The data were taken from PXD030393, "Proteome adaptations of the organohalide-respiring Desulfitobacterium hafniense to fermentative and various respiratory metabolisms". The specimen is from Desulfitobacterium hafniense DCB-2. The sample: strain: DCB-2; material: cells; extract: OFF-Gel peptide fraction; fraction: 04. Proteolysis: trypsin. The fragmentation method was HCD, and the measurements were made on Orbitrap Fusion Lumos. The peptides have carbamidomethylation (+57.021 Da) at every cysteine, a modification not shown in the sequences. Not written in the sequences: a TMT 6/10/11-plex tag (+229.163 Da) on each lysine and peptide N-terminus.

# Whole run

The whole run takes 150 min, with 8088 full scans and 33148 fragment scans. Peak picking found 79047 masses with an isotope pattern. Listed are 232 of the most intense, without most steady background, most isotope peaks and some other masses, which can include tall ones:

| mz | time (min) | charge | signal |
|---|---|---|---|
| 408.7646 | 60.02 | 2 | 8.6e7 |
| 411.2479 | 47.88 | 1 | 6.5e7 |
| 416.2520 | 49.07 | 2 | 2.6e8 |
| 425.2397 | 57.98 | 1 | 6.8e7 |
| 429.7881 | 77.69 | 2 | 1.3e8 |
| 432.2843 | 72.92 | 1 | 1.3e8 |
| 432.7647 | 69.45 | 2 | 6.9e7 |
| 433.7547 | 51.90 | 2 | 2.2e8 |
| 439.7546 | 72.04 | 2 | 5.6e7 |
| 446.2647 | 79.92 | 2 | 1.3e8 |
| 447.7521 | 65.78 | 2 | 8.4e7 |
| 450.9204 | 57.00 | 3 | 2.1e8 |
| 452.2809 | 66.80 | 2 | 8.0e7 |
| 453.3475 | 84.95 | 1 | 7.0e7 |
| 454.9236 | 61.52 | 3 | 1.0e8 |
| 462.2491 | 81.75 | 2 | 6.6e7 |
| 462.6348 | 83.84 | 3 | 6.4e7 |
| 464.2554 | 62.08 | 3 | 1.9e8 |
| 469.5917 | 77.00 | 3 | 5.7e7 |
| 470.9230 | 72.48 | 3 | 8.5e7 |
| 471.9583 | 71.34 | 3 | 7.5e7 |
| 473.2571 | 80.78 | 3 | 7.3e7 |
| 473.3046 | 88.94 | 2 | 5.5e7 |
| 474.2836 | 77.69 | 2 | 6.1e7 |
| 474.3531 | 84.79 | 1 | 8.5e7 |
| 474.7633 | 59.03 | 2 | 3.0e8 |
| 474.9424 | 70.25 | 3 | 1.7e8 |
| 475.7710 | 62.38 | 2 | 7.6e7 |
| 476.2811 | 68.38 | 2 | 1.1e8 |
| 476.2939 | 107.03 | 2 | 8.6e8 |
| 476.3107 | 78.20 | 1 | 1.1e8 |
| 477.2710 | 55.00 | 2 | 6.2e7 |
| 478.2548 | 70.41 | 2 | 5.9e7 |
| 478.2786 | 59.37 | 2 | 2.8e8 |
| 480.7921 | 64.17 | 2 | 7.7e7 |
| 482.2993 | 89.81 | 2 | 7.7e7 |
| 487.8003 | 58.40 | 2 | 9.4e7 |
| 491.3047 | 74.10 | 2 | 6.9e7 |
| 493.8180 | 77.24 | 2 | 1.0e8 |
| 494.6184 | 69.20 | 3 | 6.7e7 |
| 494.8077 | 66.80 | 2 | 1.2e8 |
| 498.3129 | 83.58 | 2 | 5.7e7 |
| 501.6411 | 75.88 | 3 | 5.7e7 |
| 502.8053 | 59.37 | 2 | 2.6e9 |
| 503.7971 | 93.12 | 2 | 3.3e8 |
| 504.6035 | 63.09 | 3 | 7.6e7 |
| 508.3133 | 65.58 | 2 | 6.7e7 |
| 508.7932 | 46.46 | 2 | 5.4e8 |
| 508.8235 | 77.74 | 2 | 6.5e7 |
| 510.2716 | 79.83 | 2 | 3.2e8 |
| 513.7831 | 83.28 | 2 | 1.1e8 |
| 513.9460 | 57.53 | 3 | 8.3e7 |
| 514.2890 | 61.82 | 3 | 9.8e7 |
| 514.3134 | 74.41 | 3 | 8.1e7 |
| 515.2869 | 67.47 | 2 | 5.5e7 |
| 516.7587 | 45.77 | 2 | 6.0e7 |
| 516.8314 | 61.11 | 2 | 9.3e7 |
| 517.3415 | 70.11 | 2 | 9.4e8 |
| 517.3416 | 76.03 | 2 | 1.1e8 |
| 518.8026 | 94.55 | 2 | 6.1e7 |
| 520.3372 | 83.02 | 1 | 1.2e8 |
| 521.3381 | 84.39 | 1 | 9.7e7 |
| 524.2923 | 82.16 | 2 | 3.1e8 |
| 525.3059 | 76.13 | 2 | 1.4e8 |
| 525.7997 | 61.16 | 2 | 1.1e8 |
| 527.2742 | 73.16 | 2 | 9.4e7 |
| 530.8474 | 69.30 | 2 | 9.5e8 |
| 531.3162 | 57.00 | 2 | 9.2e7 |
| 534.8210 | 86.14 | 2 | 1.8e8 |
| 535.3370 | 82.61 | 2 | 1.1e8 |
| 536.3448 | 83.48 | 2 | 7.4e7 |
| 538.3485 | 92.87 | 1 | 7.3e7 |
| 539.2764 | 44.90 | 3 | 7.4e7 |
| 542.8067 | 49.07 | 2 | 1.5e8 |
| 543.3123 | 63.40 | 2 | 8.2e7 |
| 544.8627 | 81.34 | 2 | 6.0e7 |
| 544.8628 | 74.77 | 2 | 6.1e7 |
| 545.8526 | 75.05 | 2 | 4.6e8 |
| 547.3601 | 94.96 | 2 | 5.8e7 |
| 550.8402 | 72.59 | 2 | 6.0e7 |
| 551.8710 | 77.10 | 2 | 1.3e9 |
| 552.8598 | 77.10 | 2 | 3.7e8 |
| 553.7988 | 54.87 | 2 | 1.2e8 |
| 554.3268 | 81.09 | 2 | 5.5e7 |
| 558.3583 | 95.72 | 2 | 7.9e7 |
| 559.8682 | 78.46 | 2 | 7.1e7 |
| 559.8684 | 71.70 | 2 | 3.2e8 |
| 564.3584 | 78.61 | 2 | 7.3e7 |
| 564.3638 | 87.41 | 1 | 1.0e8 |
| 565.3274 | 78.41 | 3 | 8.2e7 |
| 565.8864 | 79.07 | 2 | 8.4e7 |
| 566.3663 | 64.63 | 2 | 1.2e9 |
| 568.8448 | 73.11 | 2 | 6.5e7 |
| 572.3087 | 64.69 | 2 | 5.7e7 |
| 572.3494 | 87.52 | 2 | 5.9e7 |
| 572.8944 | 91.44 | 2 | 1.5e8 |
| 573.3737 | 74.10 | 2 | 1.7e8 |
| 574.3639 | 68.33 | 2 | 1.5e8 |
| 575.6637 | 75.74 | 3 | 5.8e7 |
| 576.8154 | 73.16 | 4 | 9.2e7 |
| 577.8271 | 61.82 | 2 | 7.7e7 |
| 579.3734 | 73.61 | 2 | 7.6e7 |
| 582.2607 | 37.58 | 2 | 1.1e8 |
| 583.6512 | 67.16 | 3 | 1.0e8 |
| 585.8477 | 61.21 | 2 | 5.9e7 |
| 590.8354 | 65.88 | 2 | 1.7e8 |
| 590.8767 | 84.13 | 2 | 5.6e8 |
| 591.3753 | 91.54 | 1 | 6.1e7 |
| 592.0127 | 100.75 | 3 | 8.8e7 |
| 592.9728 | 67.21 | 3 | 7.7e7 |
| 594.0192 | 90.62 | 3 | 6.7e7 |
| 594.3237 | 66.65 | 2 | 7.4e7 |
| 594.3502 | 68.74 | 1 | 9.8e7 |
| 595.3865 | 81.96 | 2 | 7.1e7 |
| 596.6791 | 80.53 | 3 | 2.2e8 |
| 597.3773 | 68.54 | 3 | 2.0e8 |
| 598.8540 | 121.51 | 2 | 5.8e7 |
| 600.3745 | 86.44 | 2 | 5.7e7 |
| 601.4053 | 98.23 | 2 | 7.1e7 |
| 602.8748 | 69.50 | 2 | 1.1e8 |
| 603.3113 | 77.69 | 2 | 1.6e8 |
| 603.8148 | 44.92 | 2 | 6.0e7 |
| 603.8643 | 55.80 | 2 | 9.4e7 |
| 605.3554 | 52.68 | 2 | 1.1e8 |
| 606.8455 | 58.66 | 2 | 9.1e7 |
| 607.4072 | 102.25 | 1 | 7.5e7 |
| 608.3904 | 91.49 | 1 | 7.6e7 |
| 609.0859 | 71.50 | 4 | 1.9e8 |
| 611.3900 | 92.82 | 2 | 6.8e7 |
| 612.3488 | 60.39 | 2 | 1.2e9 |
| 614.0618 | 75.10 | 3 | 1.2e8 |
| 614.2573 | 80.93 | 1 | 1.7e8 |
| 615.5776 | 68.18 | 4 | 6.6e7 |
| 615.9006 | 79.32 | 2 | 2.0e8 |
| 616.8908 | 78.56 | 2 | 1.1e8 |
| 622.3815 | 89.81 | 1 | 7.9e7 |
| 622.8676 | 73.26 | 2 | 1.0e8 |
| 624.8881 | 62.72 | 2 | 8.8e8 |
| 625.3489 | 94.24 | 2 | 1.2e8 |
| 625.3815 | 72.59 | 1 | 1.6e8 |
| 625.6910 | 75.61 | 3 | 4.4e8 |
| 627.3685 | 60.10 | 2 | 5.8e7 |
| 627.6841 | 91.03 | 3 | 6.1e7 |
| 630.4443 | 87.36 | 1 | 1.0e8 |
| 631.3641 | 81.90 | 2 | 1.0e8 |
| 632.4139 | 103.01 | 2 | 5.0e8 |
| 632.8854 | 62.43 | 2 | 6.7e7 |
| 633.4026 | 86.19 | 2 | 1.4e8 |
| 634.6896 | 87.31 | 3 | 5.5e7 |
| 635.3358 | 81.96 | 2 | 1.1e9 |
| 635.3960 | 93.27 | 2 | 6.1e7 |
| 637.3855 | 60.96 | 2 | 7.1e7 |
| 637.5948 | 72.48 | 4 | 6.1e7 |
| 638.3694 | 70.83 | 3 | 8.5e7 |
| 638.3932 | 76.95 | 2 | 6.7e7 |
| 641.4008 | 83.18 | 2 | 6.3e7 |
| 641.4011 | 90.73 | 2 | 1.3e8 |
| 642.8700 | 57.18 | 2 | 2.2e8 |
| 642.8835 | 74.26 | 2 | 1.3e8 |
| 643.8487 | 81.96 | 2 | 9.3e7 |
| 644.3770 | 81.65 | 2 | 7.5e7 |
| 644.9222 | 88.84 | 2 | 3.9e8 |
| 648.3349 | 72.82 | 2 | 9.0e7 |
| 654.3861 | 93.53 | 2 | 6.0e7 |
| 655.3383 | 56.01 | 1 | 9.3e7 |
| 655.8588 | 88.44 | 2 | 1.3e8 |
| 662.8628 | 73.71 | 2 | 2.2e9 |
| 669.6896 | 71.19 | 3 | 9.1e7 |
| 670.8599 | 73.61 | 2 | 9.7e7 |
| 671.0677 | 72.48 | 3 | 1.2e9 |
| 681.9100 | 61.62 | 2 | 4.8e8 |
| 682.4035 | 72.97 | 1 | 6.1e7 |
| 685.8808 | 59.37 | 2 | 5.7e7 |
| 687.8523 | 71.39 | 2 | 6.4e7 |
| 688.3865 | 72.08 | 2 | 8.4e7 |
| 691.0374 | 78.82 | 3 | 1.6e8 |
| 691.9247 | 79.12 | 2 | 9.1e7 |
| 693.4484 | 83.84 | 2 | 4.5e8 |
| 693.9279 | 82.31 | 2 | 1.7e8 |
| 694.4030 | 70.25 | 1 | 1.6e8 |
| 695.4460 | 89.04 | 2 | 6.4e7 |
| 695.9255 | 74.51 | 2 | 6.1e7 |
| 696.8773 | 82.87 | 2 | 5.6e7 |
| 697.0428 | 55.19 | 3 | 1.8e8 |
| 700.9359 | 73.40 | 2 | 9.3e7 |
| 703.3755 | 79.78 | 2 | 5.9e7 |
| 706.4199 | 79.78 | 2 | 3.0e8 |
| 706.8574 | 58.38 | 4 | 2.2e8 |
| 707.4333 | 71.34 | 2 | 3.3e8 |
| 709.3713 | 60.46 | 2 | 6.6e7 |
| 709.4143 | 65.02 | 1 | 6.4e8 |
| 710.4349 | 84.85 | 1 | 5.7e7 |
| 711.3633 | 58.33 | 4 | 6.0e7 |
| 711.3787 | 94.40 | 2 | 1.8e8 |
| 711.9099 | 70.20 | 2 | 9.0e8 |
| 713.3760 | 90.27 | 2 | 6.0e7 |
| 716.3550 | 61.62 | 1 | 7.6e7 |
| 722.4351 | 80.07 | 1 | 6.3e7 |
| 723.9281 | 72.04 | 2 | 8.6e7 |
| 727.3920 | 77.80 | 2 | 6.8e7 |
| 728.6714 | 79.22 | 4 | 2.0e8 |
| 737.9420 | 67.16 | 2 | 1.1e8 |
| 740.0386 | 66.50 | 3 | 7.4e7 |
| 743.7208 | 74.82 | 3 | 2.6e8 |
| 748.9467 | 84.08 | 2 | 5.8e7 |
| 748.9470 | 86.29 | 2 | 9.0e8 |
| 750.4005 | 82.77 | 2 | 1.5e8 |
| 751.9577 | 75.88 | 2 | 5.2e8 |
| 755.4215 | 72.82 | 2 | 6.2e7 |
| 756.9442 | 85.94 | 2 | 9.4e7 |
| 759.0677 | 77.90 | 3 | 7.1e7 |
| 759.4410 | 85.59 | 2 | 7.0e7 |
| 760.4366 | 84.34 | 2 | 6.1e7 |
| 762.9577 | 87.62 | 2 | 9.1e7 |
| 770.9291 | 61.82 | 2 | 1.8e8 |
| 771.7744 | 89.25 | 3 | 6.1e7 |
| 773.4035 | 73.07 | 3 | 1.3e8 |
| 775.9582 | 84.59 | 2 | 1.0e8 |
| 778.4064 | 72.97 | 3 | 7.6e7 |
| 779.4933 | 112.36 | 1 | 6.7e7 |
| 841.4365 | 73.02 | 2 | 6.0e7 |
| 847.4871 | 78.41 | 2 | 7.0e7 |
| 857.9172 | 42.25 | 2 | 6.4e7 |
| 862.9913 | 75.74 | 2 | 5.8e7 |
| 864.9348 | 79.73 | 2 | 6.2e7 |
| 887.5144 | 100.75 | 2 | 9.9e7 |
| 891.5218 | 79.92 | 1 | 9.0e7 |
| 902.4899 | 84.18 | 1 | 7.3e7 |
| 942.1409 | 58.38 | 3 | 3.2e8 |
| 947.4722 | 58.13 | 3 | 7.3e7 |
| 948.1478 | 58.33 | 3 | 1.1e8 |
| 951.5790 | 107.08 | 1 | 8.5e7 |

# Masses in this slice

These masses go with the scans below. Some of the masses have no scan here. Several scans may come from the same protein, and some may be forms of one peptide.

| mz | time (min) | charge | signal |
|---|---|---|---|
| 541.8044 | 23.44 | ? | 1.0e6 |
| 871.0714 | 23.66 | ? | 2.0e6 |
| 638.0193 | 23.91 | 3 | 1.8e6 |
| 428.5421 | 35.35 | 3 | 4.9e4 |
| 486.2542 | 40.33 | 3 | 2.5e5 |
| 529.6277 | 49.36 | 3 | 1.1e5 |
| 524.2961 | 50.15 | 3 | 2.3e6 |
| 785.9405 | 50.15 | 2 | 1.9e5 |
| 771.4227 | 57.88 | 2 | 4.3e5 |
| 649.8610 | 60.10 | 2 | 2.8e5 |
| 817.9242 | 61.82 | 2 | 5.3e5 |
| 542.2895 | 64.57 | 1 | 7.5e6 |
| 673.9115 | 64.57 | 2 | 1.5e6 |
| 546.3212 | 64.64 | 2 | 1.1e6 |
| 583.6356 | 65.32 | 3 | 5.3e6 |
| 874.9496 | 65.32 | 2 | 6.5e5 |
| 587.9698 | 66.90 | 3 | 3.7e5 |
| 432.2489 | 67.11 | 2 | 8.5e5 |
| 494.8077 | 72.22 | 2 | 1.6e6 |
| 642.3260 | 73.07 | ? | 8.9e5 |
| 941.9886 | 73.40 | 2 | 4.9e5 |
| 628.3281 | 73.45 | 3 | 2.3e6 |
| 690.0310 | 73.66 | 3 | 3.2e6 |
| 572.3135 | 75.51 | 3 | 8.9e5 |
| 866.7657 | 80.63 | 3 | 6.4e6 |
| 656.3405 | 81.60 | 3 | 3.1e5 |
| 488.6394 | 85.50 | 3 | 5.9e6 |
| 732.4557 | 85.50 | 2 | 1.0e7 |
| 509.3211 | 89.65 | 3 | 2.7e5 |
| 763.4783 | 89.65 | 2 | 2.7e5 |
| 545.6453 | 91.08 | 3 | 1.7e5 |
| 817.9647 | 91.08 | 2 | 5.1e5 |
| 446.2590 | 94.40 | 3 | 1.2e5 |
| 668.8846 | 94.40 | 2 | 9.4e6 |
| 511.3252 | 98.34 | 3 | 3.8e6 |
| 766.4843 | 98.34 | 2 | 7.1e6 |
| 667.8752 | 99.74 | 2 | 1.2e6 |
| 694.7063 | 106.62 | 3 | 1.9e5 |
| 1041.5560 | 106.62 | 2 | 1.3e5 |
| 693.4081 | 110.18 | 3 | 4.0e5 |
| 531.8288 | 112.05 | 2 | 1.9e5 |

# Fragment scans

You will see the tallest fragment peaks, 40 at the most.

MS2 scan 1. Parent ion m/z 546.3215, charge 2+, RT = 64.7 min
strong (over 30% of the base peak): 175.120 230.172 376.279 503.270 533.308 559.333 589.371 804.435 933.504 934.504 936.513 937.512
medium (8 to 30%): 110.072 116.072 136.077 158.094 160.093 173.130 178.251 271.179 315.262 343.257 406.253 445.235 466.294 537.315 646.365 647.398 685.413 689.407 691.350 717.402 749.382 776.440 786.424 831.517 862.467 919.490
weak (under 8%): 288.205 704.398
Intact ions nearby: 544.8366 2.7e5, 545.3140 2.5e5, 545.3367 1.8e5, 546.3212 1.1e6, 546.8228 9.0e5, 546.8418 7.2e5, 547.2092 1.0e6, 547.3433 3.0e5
Explained peaks:
y1-NH3+: 158.094
y1+: 175.120
cleaved tag: 230.172
y2-NH3+: 271.179
y2+: 288.205
a1+: 315.262
b1+: 343.257
y5+: 533.308
prec-H2O++: 537.315
b3+: 559.333
b4+: 646.365
a5+: 689.407
b5+: 717.402
y7+: 749.382
a6+: 776.440
b6-H2O+: 786.424
b6+: 804.435
Top candidate: LTDSASIR - 99%

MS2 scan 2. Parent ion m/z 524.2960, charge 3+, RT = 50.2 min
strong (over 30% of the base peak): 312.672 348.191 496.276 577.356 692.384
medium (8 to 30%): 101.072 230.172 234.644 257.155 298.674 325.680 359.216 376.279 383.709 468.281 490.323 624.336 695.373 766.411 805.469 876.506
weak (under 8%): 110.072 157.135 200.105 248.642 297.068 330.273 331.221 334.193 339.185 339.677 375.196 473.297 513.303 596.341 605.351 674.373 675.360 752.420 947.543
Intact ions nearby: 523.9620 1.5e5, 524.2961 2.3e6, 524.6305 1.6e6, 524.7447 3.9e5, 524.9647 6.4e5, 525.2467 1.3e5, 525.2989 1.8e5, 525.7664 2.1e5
Explained peaks:
imm Q: 101.072
imm H: 110.072
internal QA: 200.105
cleaved tag: 230.172
b2++: 248.642
b3++: 312.672
a1+: 331.221
b4-H2O++: 339.185
b4-NH3++: 339.677
b4++: 348.191
b1+: 359.216
b5-NH3++: 375.196
y1+: 376.279
b5++: 383.709
a2+: 468.281
y2-NH3+: 473.297
y2+: 490.323
b2+: 496.276
y3+: 577.356
a3+: 596.341
b3+: 624.336
y4-H2O+: 674.373
y4-NH3+: 675.360
y4+: 692.384
b4+: 695.373
b5+: 766.411
y5+: 805.469
y6+: 876.506
y7+: 947.543
Top candidate: EHQAALDSNK - 99%

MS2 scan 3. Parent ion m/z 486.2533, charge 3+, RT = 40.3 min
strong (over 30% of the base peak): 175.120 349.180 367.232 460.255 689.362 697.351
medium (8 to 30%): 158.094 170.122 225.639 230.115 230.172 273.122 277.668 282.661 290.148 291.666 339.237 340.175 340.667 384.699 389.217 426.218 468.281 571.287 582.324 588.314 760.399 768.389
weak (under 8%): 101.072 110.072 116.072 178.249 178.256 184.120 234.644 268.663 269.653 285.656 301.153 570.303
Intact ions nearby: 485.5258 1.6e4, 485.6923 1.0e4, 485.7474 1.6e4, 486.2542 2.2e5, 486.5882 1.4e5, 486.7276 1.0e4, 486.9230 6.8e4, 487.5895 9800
Explained peaks:
imm Q: 101.072
imm H: 110.072
y1-NH3+: 158.094
y1+: 175.120
b1++: 184.120
b2-H2O++: 225.639
internal TQ: 230.115
cleaved tag: 230.172
b2++: 234.644
y2-NH3+: 273.122
b3-H2O++: 282.661
y5-H2O++: 285.656
y2+: 290.148
b3++: 291.666
internal ATQ: 301.153
a1+: 339.237
b4-H2O++: 340.175
b4-NH3++: 340.667
b4++: 349.180
b1+: 367.232
b5++: 384.699
y3+: 389.217
b6-H2O++: 426.218
y4+: 460.255
b2+: 468.281
y5-H2O+: 570.303
y5-NH3+: 571.287
b3+: 582.324
y5+: 588.314
y6+: 689.362
b4+: 697.351
y7+: 760.399
b5+: 768.389
Top candidate: HTNDATQAVDR - 99%

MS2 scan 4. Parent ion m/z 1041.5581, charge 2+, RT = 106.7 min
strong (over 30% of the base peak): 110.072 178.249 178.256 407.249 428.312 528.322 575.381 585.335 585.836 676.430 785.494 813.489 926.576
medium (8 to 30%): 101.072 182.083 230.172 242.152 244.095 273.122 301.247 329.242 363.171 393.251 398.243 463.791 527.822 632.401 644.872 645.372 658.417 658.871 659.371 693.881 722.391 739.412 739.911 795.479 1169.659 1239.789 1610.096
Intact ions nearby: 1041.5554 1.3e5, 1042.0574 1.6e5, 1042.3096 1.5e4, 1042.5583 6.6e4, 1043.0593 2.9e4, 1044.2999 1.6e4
Explained peaks:
imm Q: 101.072
imm H: 110.072
y1+: 182.083
cleaved tag: 230.172
internal IQ: 242.152
internal QD: 244.095
internal SGQ: 273.122
a1+: 301.247
b1+: 329.242
y3-H2O+: 363.171
b2+: 428.312
b3+: 575.381
b8++: 585.335
b4-H2O+: 658.417
b9++: 658.871
b4+: 676.430
b11-NH3++: 722.391
a5+: 785.494
b5-H2O+: 795.479
b5+: 813.489
b6+: 926.576
b8+: 1169.659
Top candidate: VVFTHIQDFSGQIQAY - 99%

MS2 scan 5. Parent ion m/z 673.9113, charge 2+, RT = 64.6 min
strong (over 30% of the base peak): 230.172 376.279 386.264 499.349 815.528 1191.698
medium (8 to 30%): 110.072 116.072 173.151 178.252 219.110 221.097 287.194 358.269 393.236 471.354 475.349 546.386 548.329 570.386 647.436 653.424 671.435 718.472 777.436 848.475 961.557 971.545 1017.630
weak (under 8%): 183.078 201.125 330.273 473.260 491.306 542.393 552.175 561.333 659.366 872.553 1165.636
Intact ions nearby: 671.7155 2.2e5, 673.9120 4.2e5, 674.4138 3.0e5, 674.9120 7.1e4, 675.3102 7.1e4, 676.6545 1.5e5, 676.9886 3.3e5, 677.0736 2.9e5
Explained peaks:
cleaved tag: 230.172
b1+: 287.194
a2+: 358.269
y1+: 376.279
b2+: 386.264
a3+: 471.354
y2+: 491.306
b3+: 499.349
a4+: 542.393
y3+: 548.329
b4+: 570.386
b5-H2O+: 653.424
y4-NH3+: 659.366
b5+: 671.435
y5+: 777.436
y6+: 848.475
y7+: 961.557
b8+: 971.545
Top candidate: GVIATQGDK - 99%

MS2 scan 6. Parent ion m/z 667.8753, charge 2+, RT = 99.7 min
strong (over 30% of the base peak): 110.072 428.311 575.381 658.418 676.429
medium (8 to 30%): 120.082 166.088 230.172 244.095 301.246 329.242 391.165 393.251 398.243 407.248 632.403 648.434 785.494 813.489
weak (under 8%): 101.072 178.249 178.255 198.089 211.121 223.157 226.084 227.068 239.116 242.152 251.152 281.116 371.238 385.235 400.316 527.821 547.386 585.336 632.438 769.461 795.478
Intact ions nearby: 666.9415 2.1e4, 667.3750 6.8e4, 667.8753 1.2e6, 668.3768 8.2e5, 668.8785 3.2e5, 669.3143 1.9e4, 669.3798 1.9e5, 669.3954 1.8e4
Compared with scan 4, this peptide measures about 747.37 Da lighter. Recurring here: that scan's b1+, b2+, b3+, b4+, b5+ and b8++.
Explained peaks:
imm Q: 101.072
imm H: 110.072
imm F: 120.082
y1+: 166.088
internal TH-CO: 211.121
internal HI-CO: 223.157
cleaved tag: 230.172
internal TH: 239.116
internal IQ: 242.152
internal QD: 244.095
internal HI: 251.152
y2+: 281.116
a1+: 301.246
b1+: 329.242
y3-H2O+: 391.165
b5-H2O++: 398.243
a2+: 400.316
b5++: 407.248
b2+: 428.311
b7++: 527.821
a3+: 547.386
b3+: 575.381
b8++: 585.336
a4+: 648.434
b4-H2O+: 658.418
b4+: 676.429
a5+: 785.494
b5-H2O+: 795.478
b5+: 813.489
Top candidate: VVFTHIQDF - 99%

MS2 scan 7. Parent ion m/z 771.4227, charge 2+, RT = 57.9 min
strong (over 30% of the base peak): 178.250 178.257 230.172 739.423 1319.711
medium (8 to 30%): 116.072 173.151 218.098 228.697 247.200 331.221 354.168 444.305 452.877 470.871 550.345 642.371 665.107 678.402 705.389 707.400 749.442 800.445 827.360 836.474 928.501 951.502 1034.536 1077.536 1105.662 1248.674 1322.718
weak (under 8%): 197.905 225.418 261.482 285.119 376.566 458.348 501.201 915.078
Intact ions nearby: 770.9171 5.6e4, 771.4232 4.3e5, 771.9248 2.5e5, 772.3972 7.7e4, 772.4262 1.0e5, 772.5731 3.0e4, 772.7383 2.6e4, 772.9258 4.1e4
Explained peaks:
cleaved tag: 230.172
b1+: 331.221
b2+: 444.305
y3+: 550.345
b4-CH4SO+: 642.371
y4+: 678.402
prec-CH4SO++: 739.423
y5+: 749.442
b6-CH4SO+: 800.445
y6+: 836.474
b7-CH4SO+: 928.501
y7+: 951.502
y8-CH4SO+: 1034.536
Top candidate: TLM[+15.9949]DSAQSSK - 90%

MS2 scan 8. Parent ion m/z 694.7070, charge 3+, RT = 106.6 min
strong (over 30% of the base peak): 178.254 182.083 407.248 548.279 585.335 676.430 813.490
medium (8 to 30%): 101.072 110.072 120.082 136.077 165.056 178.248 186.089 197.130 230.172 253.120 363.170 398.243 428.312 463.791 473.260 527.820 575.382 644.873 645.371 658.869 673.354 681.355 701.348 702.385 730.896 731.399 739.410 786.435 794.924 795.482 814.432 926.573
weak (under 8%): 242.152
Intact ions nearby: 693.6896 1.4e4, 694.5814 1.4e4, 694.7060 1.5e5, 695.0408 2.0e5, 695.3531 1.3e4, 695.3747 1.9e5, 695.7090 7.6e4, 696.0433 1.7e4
The same neutral mass as scan 4, at another charge and at about the same time. The peaks in common include scan 4's b2+, b3+, b4+, b5+, b6+, b8++, b9++ and y1+.
Explained peaks:
imm Q: 101.072
imm H: 110.072
imm F: 120.082
imm Y: 136.077
y1+: 182.083
internal GQ: 186.089
cleaved tag: 230.172
internal IQ: 242.152
y2+: 253.120
y3-H2O+: 363.170
b5-H2O++: 398.243
b5++: 407.248
b2+: 428.312
b6++: 463.791
b7++: 527.820
b3+: 575.382
b8++: 585.335
b9++: 658.869
b4+: 676.430
b10++: 702.385
b11++: 730.896
b12++: 794.924
b5-H2O+: 795.482
b5+: 813.490
b6+: 926.573
Top candidate: VVFTHIQDFSGQIQAY - 99%

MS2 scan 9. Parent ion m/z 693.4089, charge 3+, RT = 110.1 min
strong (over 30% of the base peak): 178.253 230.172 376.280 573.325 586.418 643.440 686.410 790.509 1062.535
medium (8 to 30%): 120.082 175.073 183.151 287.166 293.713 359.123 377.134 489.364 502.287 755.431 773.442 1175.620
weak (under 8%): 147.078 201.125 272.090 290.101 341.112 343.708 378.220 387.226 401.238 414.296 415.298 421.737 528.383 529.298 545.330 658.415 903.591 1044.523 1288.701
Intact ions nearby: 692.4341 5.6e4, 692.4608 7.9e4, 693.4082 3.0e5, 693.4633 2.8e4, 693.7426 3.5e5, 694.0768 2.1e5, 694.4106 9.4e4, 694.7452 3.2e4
Explained peaks:
imm F: 120.082
internal SS-CO: 147.078
internal SS: 175.073
internal IS: 201.125
cleaved tag: 230.172
internal SSD-H2O: 272.090
internal SSD: 290.101
y3++: 293.713
y1+: 376.280
internal SSSD: 377.134
b2+: 401.238
y2+: 489.364
b3+: 502.287
a4+: 545.330
b4+: 573.325
y3+: 586.418
y4+: 643.440
a5+: 658.415
b5+: 686.410
b6-H2O+: 755.431
b6+: 773.442
y5+: 790.509
y6+: 903.591
b9-H2O+: 1044.523
b9+: 1062.535
b10+: 1175.620
b11+: 1288.701
Top candidate: GNTAISSSDLLFGPLK - 99%

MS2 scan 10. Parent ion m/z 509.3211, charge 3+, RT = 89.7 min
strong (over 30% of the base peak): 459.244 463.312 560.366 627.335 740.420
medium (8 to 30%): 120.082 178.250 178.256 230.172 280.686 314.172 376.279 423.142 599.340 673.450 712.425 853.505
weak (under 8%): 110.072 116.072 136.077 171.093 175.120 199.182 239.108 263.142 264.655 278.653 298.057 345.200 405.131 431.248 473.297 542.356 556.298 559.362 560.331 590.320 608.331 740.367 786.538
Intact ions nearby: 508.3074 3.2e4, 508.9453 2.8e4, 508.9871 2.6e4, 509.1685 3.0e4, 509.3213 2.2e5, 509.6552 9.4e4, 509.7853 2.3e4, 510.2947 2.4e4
Explained peaks:
cleaved tag: 230.172
y3++: 280.686
b1+: 345.200
y1+: 376.279
a2+: 431.248
b2+: 459.244
y2+: 463.312
y3-H2O+: 542.356
b3+: 556.298
y3+: 560.366
a4+: 599.340
b4+: 627.335
y4+: 673.450
a5+: 712.425
b5+: 740.420
y5+: 786.538
b6+: 853.505
Top candidate: DNPAIILPSK - 99%

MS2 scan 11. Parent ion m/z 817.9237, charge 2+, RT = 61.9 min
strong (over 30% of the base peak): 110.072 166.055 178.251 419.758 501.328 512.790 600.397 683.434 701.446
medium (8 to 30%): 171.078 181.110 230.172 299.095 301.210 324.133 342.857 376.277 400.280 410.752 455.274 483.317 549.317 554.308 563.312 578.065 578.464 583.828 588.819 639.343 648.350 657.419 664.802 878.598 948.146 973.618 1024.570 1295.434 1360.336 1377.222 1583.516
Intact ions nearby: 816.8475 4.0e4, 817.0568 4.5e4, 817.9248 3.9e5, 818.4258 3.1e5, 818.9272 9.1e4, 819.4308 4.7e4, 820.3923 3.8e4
Explained peaks:
imm H: 110.072
y1+: 166.055
cleaved tag: 230.172
b1+: 301.210
internal HAD: 324.133
b2+: 400.280
b7++: 455.274
b3-H2O+: 483.317
b3+: 501.328
b8++: 512.790
b9-H2O++: 554.308
b9++: 563.312
b4+: 600.397
b11-H2O++: 648.350
b5-H2O+: 683.434
b5+: 701.446
b8+: 1024.570
Top candidate: AVTVTHADTSTGVM[+15.9949] - 99%

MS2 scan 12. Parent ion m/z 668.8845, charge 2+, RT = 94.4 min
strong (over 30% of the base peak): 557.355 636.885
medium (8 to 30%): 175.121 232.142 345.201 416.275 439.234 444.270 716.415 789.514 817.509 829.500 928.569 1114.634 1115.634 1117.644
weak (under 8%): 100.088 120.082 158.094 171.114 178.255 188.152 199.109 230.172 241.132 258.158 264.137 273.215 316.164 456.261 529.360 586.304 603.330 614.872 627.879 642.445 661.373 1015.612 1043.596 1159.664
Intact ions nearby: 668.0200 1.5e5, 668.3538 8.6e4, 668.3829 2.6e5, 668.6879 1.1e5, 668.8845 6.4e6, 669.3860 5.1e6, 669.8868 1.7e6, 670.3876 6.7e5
Explained peaks:
imm F: 120.082
y1-NH3+: 158.094
y1+: 175.121
cleaved tag: 230.172
y2-CH4SO+: 258.158
b1+: 345.201
a2+: 416.275
b2+: 444.270
y4-CH4SO+: 456.261
a3+: 529.360
b3+: 557.355
y5-CH4SO+: 603.330
prec-CH4SO++: 636.885
y6-CH4SO+: 716.415
a5+: 789.514
b5+: 817.509
y7-CH4SO+: 829.500
y8-CH4SO+: 928.569
b7+: 1015.612
Top candidate: DVILFPTM[+15.9949]R - 98%

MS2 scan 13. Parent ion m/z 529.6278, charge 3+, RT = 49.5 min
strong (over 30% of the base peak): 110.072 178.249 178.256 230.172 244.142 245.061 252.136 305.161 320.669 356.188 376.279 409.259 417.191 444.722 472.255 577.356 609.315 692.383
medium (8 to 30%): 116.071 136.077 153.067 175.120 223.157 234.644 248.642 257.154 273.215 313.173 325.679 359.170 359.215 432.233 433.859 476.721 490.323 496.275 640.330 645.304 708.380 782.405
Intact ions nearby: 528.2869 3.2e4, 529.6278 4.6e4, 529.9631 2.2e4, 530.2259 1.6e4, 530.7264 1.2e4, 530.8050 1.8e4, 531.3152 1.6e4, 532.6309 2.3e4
Explained peaks: -
Top candidate: not identified

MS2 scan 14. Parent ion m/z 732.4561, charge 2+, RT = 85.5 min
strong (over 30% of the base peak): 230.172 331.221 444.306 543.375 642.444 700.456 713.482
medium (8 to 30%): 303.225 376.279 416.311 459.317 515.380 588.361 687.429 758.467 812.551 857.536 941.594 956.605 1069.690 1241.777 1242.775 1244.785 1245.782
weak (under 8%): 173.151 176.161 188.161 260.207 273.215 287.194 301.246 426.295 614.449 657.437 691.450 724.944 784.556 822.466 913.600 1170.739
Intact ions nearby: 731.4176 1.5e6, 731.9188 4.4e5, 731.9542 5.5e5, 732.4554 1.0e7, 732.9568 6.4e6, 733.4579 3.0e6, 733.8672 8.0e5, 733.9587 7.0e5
Explained peaks:
cleaved tag: 230.172
a1+: 303.225
b1+: 331.221
y1+: 376.279
a2+: 416.311
b2-H2O+: 426.295
b2+: 444.306
y2-CH4SO+: 459.317
a3+: 515.380
b3+: 543.375
y3-CH4SO+: 588.361
a4+: 614.449
b4+: 642.444
y4-CH4SO+: 687.429
prec-CH4SO++: 700.456
b5+: 713.482
y5-CH4SO+: 758.467
a6+: 784.556
b6+: 812.551
y5+: 822.466
y6-CH4SO+: 857.536
a7+: 913.600
b7+: 941.594
y7-CH4SO+: 956.605
y8-CH4SO+: 1069.690
Top candidate: TIVVAVEM[+15.9949]K - 99%

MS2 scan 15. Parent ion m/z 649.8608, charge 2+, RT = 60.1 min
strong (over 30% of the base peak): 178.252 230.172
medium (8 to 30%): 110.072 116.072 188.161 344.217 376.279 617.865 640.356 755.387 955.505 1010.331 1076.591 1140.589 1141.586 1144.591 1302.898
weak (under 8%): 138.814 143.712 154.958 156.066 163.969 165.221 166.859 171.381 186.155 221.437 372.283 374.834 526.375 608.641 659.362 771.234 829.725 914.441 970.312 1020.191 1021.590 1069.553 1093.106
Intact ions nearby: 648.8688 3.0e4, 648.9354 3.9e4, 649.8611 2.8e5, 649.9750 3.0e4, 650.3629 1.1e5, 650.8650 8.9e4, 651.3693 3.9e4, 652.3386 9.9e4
Explained peaks:
cleaved tag: 230.172
b1+: 344.217
y1+: 376.279
y3+: 640.356
b4+: 659.362
y4+: 755.387
y6+: 955.505
Top candidate: NSLDM[+31.9898]TK - 40%

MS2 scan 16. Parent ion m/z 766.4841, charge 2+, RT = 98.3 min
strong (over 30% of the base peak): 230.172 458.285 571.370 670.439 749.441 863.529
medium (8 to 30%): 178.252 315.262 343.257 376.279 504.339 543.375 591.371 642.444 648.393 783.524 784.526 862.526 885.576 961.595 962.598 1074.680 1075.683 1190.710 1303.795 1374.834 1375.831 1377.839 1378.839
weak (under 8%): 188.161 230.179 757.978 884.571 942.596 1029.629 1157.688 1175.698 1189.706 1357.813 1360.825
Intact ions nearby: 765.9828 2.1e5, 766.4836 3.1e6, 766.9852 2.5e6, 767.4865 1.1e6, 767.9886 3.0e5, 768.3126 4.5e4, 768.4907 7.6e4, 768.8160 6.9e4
Explained peaks:
cleaved tag: 230.172
a1+: 315.262
b1+: 343.257
y1+: 376.279
b2+: 458.285
y2+: 504.339
a3+: 543.375
b3+: 571.370
y3+: 591.371
a4+: 642.444
y4+: 648.393
b4+: 670.439
y5+: 749.441
b5+: 783.524
y6+: 862.526
b6+: 884.571
y7+: 961.595
y8+: 1074.680
y9+: 1189.706
Top candidate: IDLVLTGSQK - 99%

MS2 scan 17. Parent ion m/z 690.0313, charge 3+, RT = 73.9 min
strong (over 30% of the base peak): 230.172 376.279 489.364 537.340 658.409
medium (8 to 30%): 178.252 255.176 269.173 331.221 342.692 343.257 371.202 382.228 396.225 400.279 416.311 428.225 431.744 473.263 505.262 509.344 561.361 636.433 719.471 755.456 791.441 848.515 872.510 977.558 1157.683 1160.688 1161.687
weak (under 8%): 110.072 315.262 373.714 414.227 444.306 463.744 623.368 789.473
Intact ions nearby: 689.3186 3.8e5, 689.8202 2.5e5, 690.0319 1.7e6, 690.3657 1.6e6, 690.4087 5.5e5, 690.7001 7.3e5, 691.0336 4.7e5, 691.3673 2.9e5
Explained peaks:
imm H: 110.072
cleaved tag: 230.172
b3++: 269.173
a1+: 315.262
b4++: 342.692
b1+: 343.257
b5++: 371.202
y1+: 376.279
b2+: 400.279
b6++: 428.225
b7++: 463.744
y2+: 489.364
b8-H2O++: 505.262
a3+: 509.344
b3+: 537.340
y3+: 636.433
y4-CH4SO+: 719.471
b6-CH4SO+: 791.441
y5-CH4SO+: 848.515
y6-CH4SO+: 977.558
Top candidate: IGHM[+15.9949]GNATEEM[+15.9949]FIK - 99%

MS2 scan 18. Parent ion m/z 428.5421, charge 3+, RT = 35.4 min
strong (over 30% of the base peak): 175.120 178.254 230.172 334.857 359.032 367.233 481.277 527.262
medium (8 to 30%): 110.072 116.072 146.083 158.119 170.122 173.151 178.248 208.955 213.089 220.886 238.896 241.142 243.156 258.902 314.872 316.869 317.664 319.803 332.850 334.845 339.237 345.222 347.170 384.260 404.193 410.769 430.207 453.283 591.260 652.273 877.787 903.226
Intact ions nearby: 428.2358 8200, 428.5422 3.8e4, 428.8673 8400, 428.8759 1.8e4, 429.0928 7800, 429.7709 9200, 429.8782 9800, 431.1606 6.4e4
Explained peaks:
imm H: 110.072
y1+: 175.120
cleaved tag: 230.172
b2++: 241.142
a1+: 339.237
y3+: 347.170
b1+: 367.233
y4-CH4SO+: 430.207
a2+: 453.283
b2+: 481.277
y5-CH4SO+: 527.262
y5+: 591.260
Top candidate: HNPDPM[+15.9949]GDR - 90% or HNPDP[+15.9949]MGDR - 10%

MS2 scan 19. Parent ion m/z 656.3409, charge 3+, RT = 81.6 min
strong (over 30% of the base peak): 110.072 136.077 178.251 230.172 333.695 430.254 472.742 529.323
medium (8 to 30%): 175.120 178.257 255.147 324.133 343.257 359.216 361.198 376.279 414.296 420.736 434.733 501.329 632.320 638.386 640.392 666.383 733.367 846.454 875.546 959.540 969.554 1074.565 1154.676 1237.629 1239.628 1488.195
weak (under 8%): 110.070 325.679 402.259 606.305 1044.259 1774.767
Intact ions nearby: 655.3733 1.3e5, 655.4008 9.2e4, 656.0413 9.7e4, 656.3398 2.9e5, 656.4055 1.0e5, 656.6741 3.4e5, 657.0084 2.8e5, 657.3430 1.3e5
Explained peaks:
imm H: 110.072
imm Y: 136.077
y1+: 175.120
cleaved tag: 230.172
y2-NH3+: 255.147
b4++: 333.695
b1+: 359.216
a2+: 402.259
b2+: 430.254
b6++: 472.742
a3+: 501.329
b3+: 529.323
y5-CH4SO+: 632.320
a4+: 638.386
b4+: 666.383
y6-CH4SO+: 733.367
y7-CH4SO+: 846.454
y8-CH4SO+: 959.540
y9-CH4SO+: 1074.565
y10-CH4SO+: 1237.629
Top candidate: EAVHYDLLTM[+15.9949]NYPR - 90%

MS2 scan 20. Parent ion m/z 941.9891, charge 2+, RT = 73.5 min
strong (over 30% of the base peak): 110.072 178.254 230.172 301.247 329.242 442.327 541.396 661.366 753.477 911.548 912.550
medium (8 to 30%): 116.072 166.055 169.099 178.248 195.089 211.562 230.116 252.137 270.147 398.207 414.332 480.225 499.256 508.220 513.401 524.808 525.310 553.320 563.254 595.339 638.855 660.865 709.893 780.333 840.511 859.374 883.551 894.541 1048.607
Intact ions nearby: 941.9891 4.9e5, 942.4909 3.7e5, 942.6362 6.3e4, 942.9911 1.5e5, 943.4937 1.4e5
Explained peaks:
imm H: 110.072
y1+: 166.055
internal PA: 169.099
internal HG: 195.089
y3-CH4SO+: 230.116
cleaved tag: 230.172
internal PAT-H2O: 252.137
internal PAT: 270.147
a1+: 301.247
b1+: 329.242
internal PATGA: 398.207
a2+: 414.332
b2+: 442.327
y6-CH4SO+: 499.256
internal PDSAH: 508.220
a3+: 513.401
b8++: 524.808
b3+: 541.396
b9++: 553.320
y6+: 563.254
b11++: 660.865
b5+: 753.477
b6+: 840.511
a7+: 883.551
b7+: 911.548
b7+ isotope: 912.550
b8+: 1048.607
Top candidate: VIVPDSAHGTNPATGAM[+15.9949] - 85% or VIVPDSAHGTNP[+15.9949]ATGAM - 15%

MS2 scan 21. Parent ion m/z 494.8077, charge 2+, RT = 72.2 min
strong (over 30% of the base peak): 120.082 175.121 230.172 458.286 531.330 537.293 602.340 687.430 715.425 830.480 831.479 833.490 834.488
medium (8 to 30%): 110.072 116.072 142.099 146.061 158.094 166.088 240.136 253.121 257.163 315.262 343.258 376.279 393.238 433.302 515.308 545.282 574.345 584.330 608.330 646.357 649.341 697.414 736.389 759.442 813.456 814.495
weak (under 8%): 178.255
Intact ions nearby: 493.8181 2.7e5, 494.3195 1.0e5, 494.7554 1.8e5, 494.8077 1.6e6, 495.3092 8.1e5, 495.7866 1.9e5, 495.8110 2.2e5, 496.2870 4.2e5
Explained peaks:
y1-NH3+: 158.094
y1+: 175.121
cleaved tag: 230.172
y2-NH3+: 257.163
a1+: 315.262
b1+: 343.258
b2+: 458.286
b3+: 515.308
y5+: 531.330
a4+: 574.345
b4-H2O+: 584.330
b4+: 602.340
y6+: 646.357
a5+: 687.430
b5-H2O+: 697.414
b5+: 715.425
b6+: 814.495
Top candidate: IDGSLVR - 75% or LDGSLVR - 25%

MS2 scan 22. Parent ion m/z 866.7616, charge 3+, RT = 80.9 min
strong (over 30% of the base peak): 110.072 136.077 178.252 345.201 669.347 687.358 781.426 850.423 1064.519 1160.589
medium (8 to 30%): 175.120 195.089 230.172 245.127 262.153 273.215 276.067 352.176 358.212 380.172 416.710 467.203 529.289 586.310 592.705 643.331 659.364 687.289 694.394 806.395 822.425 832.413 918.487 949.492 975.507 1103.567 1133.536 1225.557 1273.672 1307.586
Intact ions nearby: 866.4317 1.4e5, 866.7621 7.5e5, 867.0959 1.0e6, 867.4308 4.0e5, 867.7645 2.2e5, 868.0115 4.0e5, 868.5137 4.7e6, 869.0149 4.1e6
Explained peaks:
imm H: 110.072
imm Y: 136.077
y1+: 175.120
internal GH: 195.089
cleaved tag: 230.172
y2-NH3+: 245.127
y2+: 262.153
internal DC: 276.067
b1+: 345.201
y3-NH3+: 358.212
b3+: 529.289
b4+: 586.310
a5+: 659.364
b5-H2O+: 669.347
b5+: 687.358
y6+: 694.394
y7+: 781.426
a6+: 822.425
b6-H2O+: 832.413
b6+: 850.423
y8+: 918.487
b7+: 949.492
y9+: 975.507
b8+: 1064.519
y11+: 1103.567
y12+: 1160.589
y13+: 1273.672
b10-H2O+: 1307.586
Top candidate: DPSGTYVDCTLGGAGHSGYVLSR - 99%

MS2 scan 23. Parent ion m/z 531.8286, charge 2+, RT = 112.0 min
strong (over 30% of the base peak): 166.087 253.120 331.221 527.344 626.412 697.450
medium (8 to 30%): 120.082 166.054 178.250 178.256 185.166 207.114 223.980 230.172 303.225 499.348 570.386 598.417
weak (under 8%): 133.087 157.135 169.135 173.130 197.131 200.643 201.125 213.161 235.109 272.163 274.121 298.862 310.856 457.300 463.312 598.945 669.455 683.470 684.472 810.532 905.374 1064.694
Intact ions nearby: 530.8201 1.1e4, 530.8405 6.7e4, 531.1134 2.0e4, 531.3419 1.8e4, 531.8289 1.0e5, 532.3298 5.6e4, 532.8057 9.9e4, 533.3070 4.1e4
Explained peaks:
imm F: 120.082
y1+: 166.087
internal PV-CO: 169.135
internal IS-CO: 173.130
internal PV: 197.131
internal IS: 201.125
cleaved tag: 230.172
y2-H2O+: 235.109
y2+: 253.120
internal AIS: 272.163
a1+: 303.225
b1+: 331.221
a3+: 499.348
b3+: 527.344
a4+: 598.417
b4+: 626.412
a5+: 669.455
b5+: 697.450
b6+: 810.532
Top candidate: TPVVAISF - 99%

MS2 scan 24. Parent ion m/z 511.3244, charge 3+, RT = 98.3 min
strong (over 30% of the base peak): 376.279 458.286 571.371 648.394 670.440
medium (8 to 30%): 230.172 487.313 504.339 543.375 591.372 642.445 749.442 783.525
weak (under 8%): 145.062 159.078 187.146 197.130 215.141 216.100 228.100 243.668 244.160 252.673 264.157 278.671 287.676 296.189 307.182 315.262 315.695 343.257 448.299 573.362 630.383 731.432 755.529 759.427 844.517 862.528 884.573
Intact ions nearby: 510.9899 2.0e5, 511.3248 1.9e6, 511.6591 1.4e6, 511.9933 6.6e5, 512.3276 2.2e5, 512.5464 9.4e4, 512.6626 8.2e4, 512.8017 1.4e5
Same neutral mass as scan 16, in a different charge state and at about the same time. The peaks in common include that scan's b5+, b6+, y1+, y2+, y3+, y4+, y5+ and y6+.
Explained peaks:
internal GS: 145.062
internal TG: 159.078
internal LT-CO: 187.146
internal LT-H2O: 197.130
internal LT: 215.141
internal SQ: 216.100
cleaved tag: 230.172
y2-NH3++: 244.160
y2++: 252.673
y3-NH3++: 287.676
y3++: 296.189
a1+: 315.262
y4-H2O++: 315.695
b1+: 343.257
y1+: 376.279
b2+: 458.286
y2-NH3+: 487.313
y2+: 504.339
a3+: 543.375
b3+: 571.371
y3-H2O+: 573.362
y3+: 591.372
y4-H2O+: 630.383
a4+: 642.445
y4+: 648.394
b4+: 670.440
y5-H2O+: 731.432
y5+: 749.442
a5+: 755.529
b5+: 783.525
y6-H2O+: 844.517
y6+: 862.528
b6+: 884.573
Top candidate: IDLVLTGSQK - 99%

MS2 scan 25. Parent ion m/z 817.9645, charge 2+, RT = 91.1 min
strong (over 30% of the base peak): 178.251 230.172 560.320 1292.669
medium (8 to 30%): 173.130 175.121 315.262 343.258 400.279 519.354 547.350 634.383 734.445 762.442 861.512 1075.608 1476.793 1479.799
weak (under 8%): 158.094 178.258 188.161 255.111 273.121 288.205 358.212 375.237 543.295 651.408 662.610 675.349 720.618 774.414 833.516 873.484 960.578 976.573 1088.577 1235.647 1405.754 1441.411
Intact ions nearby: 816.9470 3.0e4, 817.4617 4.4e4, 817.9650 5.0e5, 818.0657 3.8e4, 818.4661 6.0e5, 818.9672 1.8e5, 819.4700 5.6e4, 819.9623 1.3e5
Explained peaks:
y1-NH3+: 158.094
y1+: 175.121
cleaved tag: 230.172
internal GQS-H2O: 255.111
internal GQS: 273.121
y2+: 288.205
a1+: 315.262
b1+: 343.258
y3-NH3+: 358.212
y3+: 375.237
b2+: 400.279
a3+: 519.354
y5-NH3+: 543.295
b3+: 547.350
y5+: 560.320
b4+: 634.383
y6+: 675.349
a5+: 734.445
b5+: 762.442
y7+: 774.414
a6+: 833.516
b6+: 861.512
y8+: 873.484
b7+: 960.578
b8+: 1075.608
y10+: 1088.577
y11+: 1235.647
y12+: 1292.669
Top candidate: LGFSQVVDGQSIR - 99%

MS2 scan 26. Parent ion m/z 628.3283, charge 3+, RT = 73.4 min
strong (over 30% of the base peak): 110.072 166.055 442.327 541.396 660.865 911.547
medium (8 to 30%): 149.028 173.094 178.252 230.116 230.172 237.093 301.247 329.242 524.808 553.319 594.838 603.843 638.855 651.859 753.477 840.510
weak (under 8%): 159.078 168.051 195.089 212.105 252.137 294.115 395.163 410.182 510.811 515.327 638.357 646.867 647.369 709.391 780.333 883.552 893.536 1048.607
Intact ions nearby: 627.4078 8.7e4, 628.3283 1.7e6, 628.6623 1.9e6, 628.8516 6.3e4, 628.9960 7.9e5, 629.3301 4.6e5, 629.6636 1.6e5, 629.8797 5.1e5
Same neutral mass as scan 20, at another charge and at about the same time. Shared peaks include scan 20's b5+, b6+, b7+, b8+, b8++, b9++, b11++ and y1+.
Explained peaks:
imm H: 110.072
internal SA: 159.078
y1+: 166.055
y2-CH4SO+: 173.094
internal HG: 195.089
internal NP: 212.105
y3-CH4SO+: 230.116
cleaved tag: 230.172
y2+: 237.093
y3+: 294.115
a1+: 301.247
b1+: 329.242
y4+: 395.163
internal HGTN: 410.182
b2+: 442.327
b8++: 524.808
b3+: 541.396
b9++: 553.319
b10-H2O++: 594.838
b10++: 603.843
b11-H2O++: 651.859
b11++: 660.865
b12++: 709.391
b5+: 753.477
b6+: 840.510
a7+: 883.552
b7-H2O+: 893.536
b7+: 911.547
b8+: 1048.607
Top candidate: VIVPDSAHGTNPATGAM[+15.9949] - 99%

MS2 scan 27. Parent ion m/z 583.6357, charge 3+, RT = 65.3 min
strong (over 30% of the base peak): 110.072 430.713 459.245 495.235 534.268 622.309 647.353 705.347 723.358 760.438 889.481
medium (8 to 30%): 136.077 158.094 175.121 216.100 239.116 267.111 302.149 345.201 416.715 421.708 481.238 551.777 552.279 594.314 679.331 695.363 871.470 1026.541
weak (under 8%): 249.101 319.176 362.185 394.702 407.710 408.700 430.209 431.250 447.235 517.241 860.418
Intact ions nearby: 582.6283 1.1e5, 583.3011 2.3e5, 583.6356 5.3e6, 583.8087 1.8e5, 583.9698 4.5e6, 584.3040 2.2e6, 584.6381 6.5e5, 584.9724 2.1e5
Explained peaks:
imm H: 110.072
imm Y: 136.077
y1-NH3+: 158.094
y1+: 175.121
internal SQ: 216.100
internal TH: 239.116
internal HE-H2O: 249.101
internal HE: 267.111
y3-NH3+: 302.149
y3+: 319.176
b1+: 345.201
b5-H2O++: 421.708
y4-NH3+: 430.209
b5++: 430.713
a2+: 431.250
y4+: 447.235
b2+: 459.245
b6++: 495.235
y5-NH3+: 517.241
y5+: 534.268
b7++: 551.777
b7++ isotope: 552.279
a3+: 594.314
b3+: 622.309
y6+: 647.353
a4+: 695.363
b4-H2O+: 705.347
b4+: 723.358
y7+: 760.438
b5+: 860.418
y8-H2O+: 871.470
y8+: 889.481
y9+: 1026.541
Top candidate: DNYTHELISQSGR - 99%

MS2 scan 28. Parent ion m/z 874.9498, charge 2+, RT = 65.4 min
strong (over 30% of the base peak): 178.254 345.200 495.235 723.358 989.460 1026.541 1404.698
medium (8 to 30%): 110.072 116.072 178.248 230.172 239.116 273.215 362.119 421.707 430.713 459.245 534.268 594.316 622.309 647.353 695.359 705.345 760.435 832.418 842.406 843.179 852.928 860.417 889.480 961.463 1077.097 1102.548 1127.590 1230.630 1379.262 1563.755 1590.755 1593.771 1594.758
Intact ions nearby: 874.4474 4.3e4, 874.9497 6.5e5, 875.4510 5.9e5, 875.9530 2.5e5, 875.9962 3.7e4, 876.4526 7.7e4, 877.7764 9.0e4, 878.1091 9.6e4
The same neutral mass as scan 27, at another charge and at about the same time. Shared peaks include scan 27's b4+, b5+, b6++, y5+, y6+, y7+, y8+ and y9+.
Explained peaks:
imm H: 110.072
cleaved tag: 230.172
internal TH: 239.116
b1+: 345.200
b2+: 459.245
b6++: 495.235
y5+: 534.268
a3+: 594.316
b3+: 622.309
y6+: 647.353
a4+: 695.359
b4-H2O+: 705.345
b4+: 723.358
y7+: 760.435
a5+: 832.418
b5-H2O+: 842.406
b5+: 860.417
y8+: 889.480
a6+: 961.463
b6+: 989.460
y9+: 1026.541
b7+: 1102.548
y10+: 1127.590
y12+: 1404.698
Top candidate: DNYTHELISQSGR - 99%

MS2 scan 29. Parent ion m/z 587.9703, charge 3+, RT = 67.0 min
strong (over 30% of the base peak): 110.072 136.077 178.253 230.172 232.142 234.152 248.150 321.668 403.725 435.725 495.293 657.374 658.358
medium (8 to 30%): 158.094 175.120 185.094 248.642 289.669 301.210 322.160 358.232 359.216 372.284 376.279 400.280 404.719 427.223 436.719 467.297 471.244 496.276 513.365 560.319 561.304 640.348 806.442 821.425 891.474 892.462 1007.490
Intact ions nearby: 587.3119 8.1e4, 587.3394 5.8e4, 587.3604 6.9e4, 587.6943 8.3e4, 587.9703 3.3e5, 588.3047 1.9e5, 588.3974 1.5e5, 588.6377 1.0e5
Explained peaks:
imm H: 110.072
imm Y: 136.077
y1-NH3+: 158.094
y1+: 175.120
internal PS: 185.094
cleaved tag: 230.172
y2+: 232.142
b2++: 248.150
b3++: 321.668
b1+: 358.232
internal PSLQ[+0.9840]: 427.223
b5++: 435.725
a2+: 467.297
b6++: 471.244
b2+: 495.293
y5+: 561.304
y6-H2O+: 640.348
y6+: 658.358
b5-CH4SO+: 806.442
y7+: 821.425
y8+: 892.462
y9+: 1007.490
Top candidate: QHM[+15.9949]LDAYPSLQ[+0.9840]GR - 98%

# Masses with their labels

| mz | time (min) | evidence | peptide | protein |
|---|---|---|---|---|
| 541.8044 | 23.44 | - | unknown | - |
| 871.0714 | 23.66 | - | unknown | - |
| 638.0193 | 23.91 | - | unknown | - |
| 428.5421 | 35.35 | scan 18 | HNPDPM[+15.9949]GDR (site uncertain) | Fumarate reductase/succinate dehydrogenase flavoprotein domain protein (B8FUF1) |
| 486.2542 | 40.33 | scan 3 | HTNDATQAVDR | Twitching motility protein (B8FQ84) |
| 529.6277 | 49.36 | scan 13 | unknown | - |
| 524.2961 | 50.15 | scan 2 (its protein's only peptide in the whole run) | EHQAALDSNK | Peptidase M23 (B8FYY3) (rests on one peptide) |
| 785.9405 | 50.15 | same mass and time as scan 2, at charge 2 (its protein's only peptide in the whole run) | EHQAALDSNK | Peptidase M23 (B8FYY3) (rests on one peptide) |
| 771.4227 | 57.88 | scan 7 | TLM[+15.9949]DSAQSSK | Twitching motility protein (B8FQ84) |
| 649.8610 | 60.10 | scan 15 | NSLDM[+31.9898]TK (only a guess) | Alanine--glyoxylate transaminase (B8G0A9), if the peptide is right |
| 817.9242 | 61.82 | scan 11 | AVTVTHADTSTGVM[+15.9949] | Alanine--glyoxylate transaminase (B8G0A9) |
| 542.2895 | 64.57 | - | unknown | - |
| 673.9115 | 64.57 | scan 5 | GVIATQGDK | Fumarate reductase/succinate dehydrogenase flavoprotein domain protein (B8FUF1) |
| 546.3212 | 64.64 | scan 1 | LTDSASIR | lysS |
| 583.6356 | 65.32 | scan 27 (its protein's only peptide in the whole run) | DNYTHELISQSGR | Flavin reductase domain protein FMN-binding (B8FTI9) (rests on one peptide) |
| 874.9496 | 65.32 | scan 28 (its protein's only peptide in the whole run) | DNYTHELISQSGR | Flavin reductase domain protein FMN-binding (B8FTI9) (rests on one peptide) |
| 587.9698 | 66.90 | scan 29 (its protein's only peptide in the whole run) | QHM[+15.9949]LDAYPSLQ[+0.9840]GR | Pyridoxamine 5'-phosphate oxidase-related FMN-binding (B8FS17) (rests on one peptide) |
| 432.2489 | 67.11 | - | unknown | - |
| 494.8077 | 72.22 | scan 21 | IDGSLVR (I or L uncertain) | Twitching motility protein (B8FQ84) |
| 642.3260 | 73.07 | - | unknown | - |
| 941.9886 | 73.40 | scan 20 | VIVPDSAHGTNPATGAM[+15.9949] (site uncertain) | gcvPB |
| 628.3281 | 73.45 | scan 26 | VIVPDSAHGTNPATGAM[+15.9949] | gcvPB |
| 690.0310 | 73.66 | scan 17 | IGHM[+15.9949]GNATEEM[+15.9949]FIK | Alanine--glyoxylate transaminase (B8G0A9) |
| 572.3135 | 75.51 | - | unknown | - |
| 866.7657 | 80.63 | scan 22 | DPSGTYVDCTLGGAGHSGYVLSR | rsmH |
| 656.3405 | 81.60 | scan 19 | EAVHYDLLTM[+15.9949]NYPR | Fumarate reductase/succinate dehydrogenase flavoprotein domain protein (B8FUF1) |
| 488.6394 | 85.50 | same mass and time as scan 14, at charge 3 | TIVVAVEM[+15.9949]K | rpsQ |
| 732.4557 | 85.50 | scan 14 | TIVVAVEM[+15.9949]K | rpsQ |
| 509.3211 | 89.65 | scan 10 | DNPAIILPSK | Quaternary amine transport ATP-binding protein (B8FXA9) |
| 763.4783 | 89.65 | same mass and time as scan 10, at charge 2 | DNPAIILPSK | Quaternary amine transport ATP-binding protein (B8FXA9) |
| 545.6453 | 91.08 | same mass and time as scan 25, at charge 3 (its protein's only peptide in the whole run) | LGFSQVVDGQSIR | Methyltransferase FkbM family (B8FTU0) (rests on one peptide) |
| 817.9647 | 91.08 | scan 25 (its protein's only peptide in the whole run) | LGFSQVVDGQSIR | Methyltransferase FkbM family (B8FTU0) (rests on one peptide) |
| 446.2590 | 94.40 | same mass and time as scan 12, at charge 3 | DVILFPTM[+15.9949]R | lysS |
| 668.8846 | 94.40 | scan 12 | DVILFPTM[+15.9949]R | lysS |
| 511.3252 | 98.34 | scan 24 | IDLVLTGSQK | Alanine--glyoxylate transaminase (B8G0A9) |
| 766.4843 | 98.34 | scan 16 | IDLVLTGSQK | Alanine--glyoxylate transaminase (B8G0A9) |
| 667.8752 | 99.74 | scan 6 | VVFTHIQDF | lysS |
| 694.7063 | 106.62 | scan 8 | VVFTHIQDFSGQIQAY | lysS |
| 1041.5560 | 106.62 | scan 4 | VVFTHIQDFSGQIQAY | lysS |
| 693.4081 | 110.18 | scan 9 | GNTAISSSDLLFGPLK | Stage 0 sporulation protein A homolog (B8FRJ5) |
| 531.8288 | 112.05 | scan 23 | TPVVAISF | Quaternary amine transport ATP-binding protein (B8FXA9) |

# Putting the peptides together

- Scans 1, 4, 6, 8 and 12: 4 peptides of Lysine--tRNA ligase (lysS, B8FZE8). These scans cover residues 66-81 and 467-483 of its 488 residues.
- Scans 3, 7 and 21: 3 peptides of Twitching motility protein (Dhaf_3527, B8FQ84). These scans cover residues 30-36, 53-62 and 229-239 of its 344 residues.
- Scans 5, 18 and 19: 3 peptides of Fumarate reductase/succinate dehydrogenase flavoprotein domain protein (Dhaf_2538, B8FUF1). These scans cover residues 108-116, 264-272 and 400-413 of its 596 residues.
- Scans 10 and 23: 2 peptides of Quaternary amine transport ATP-binding protein (Dhaf_2804, B8FXA9). These scans cover residues 257-274 of its 379 residues.
- Scans 11, 16, 17 and 24: 3 peptides of Alanine--glyoxylate transaminase (Dhaf_4850, B8G0A9). These scans cover residues 131-144, 187-196 and 342-355 of its 390 residues. Scan 15 may belong here too.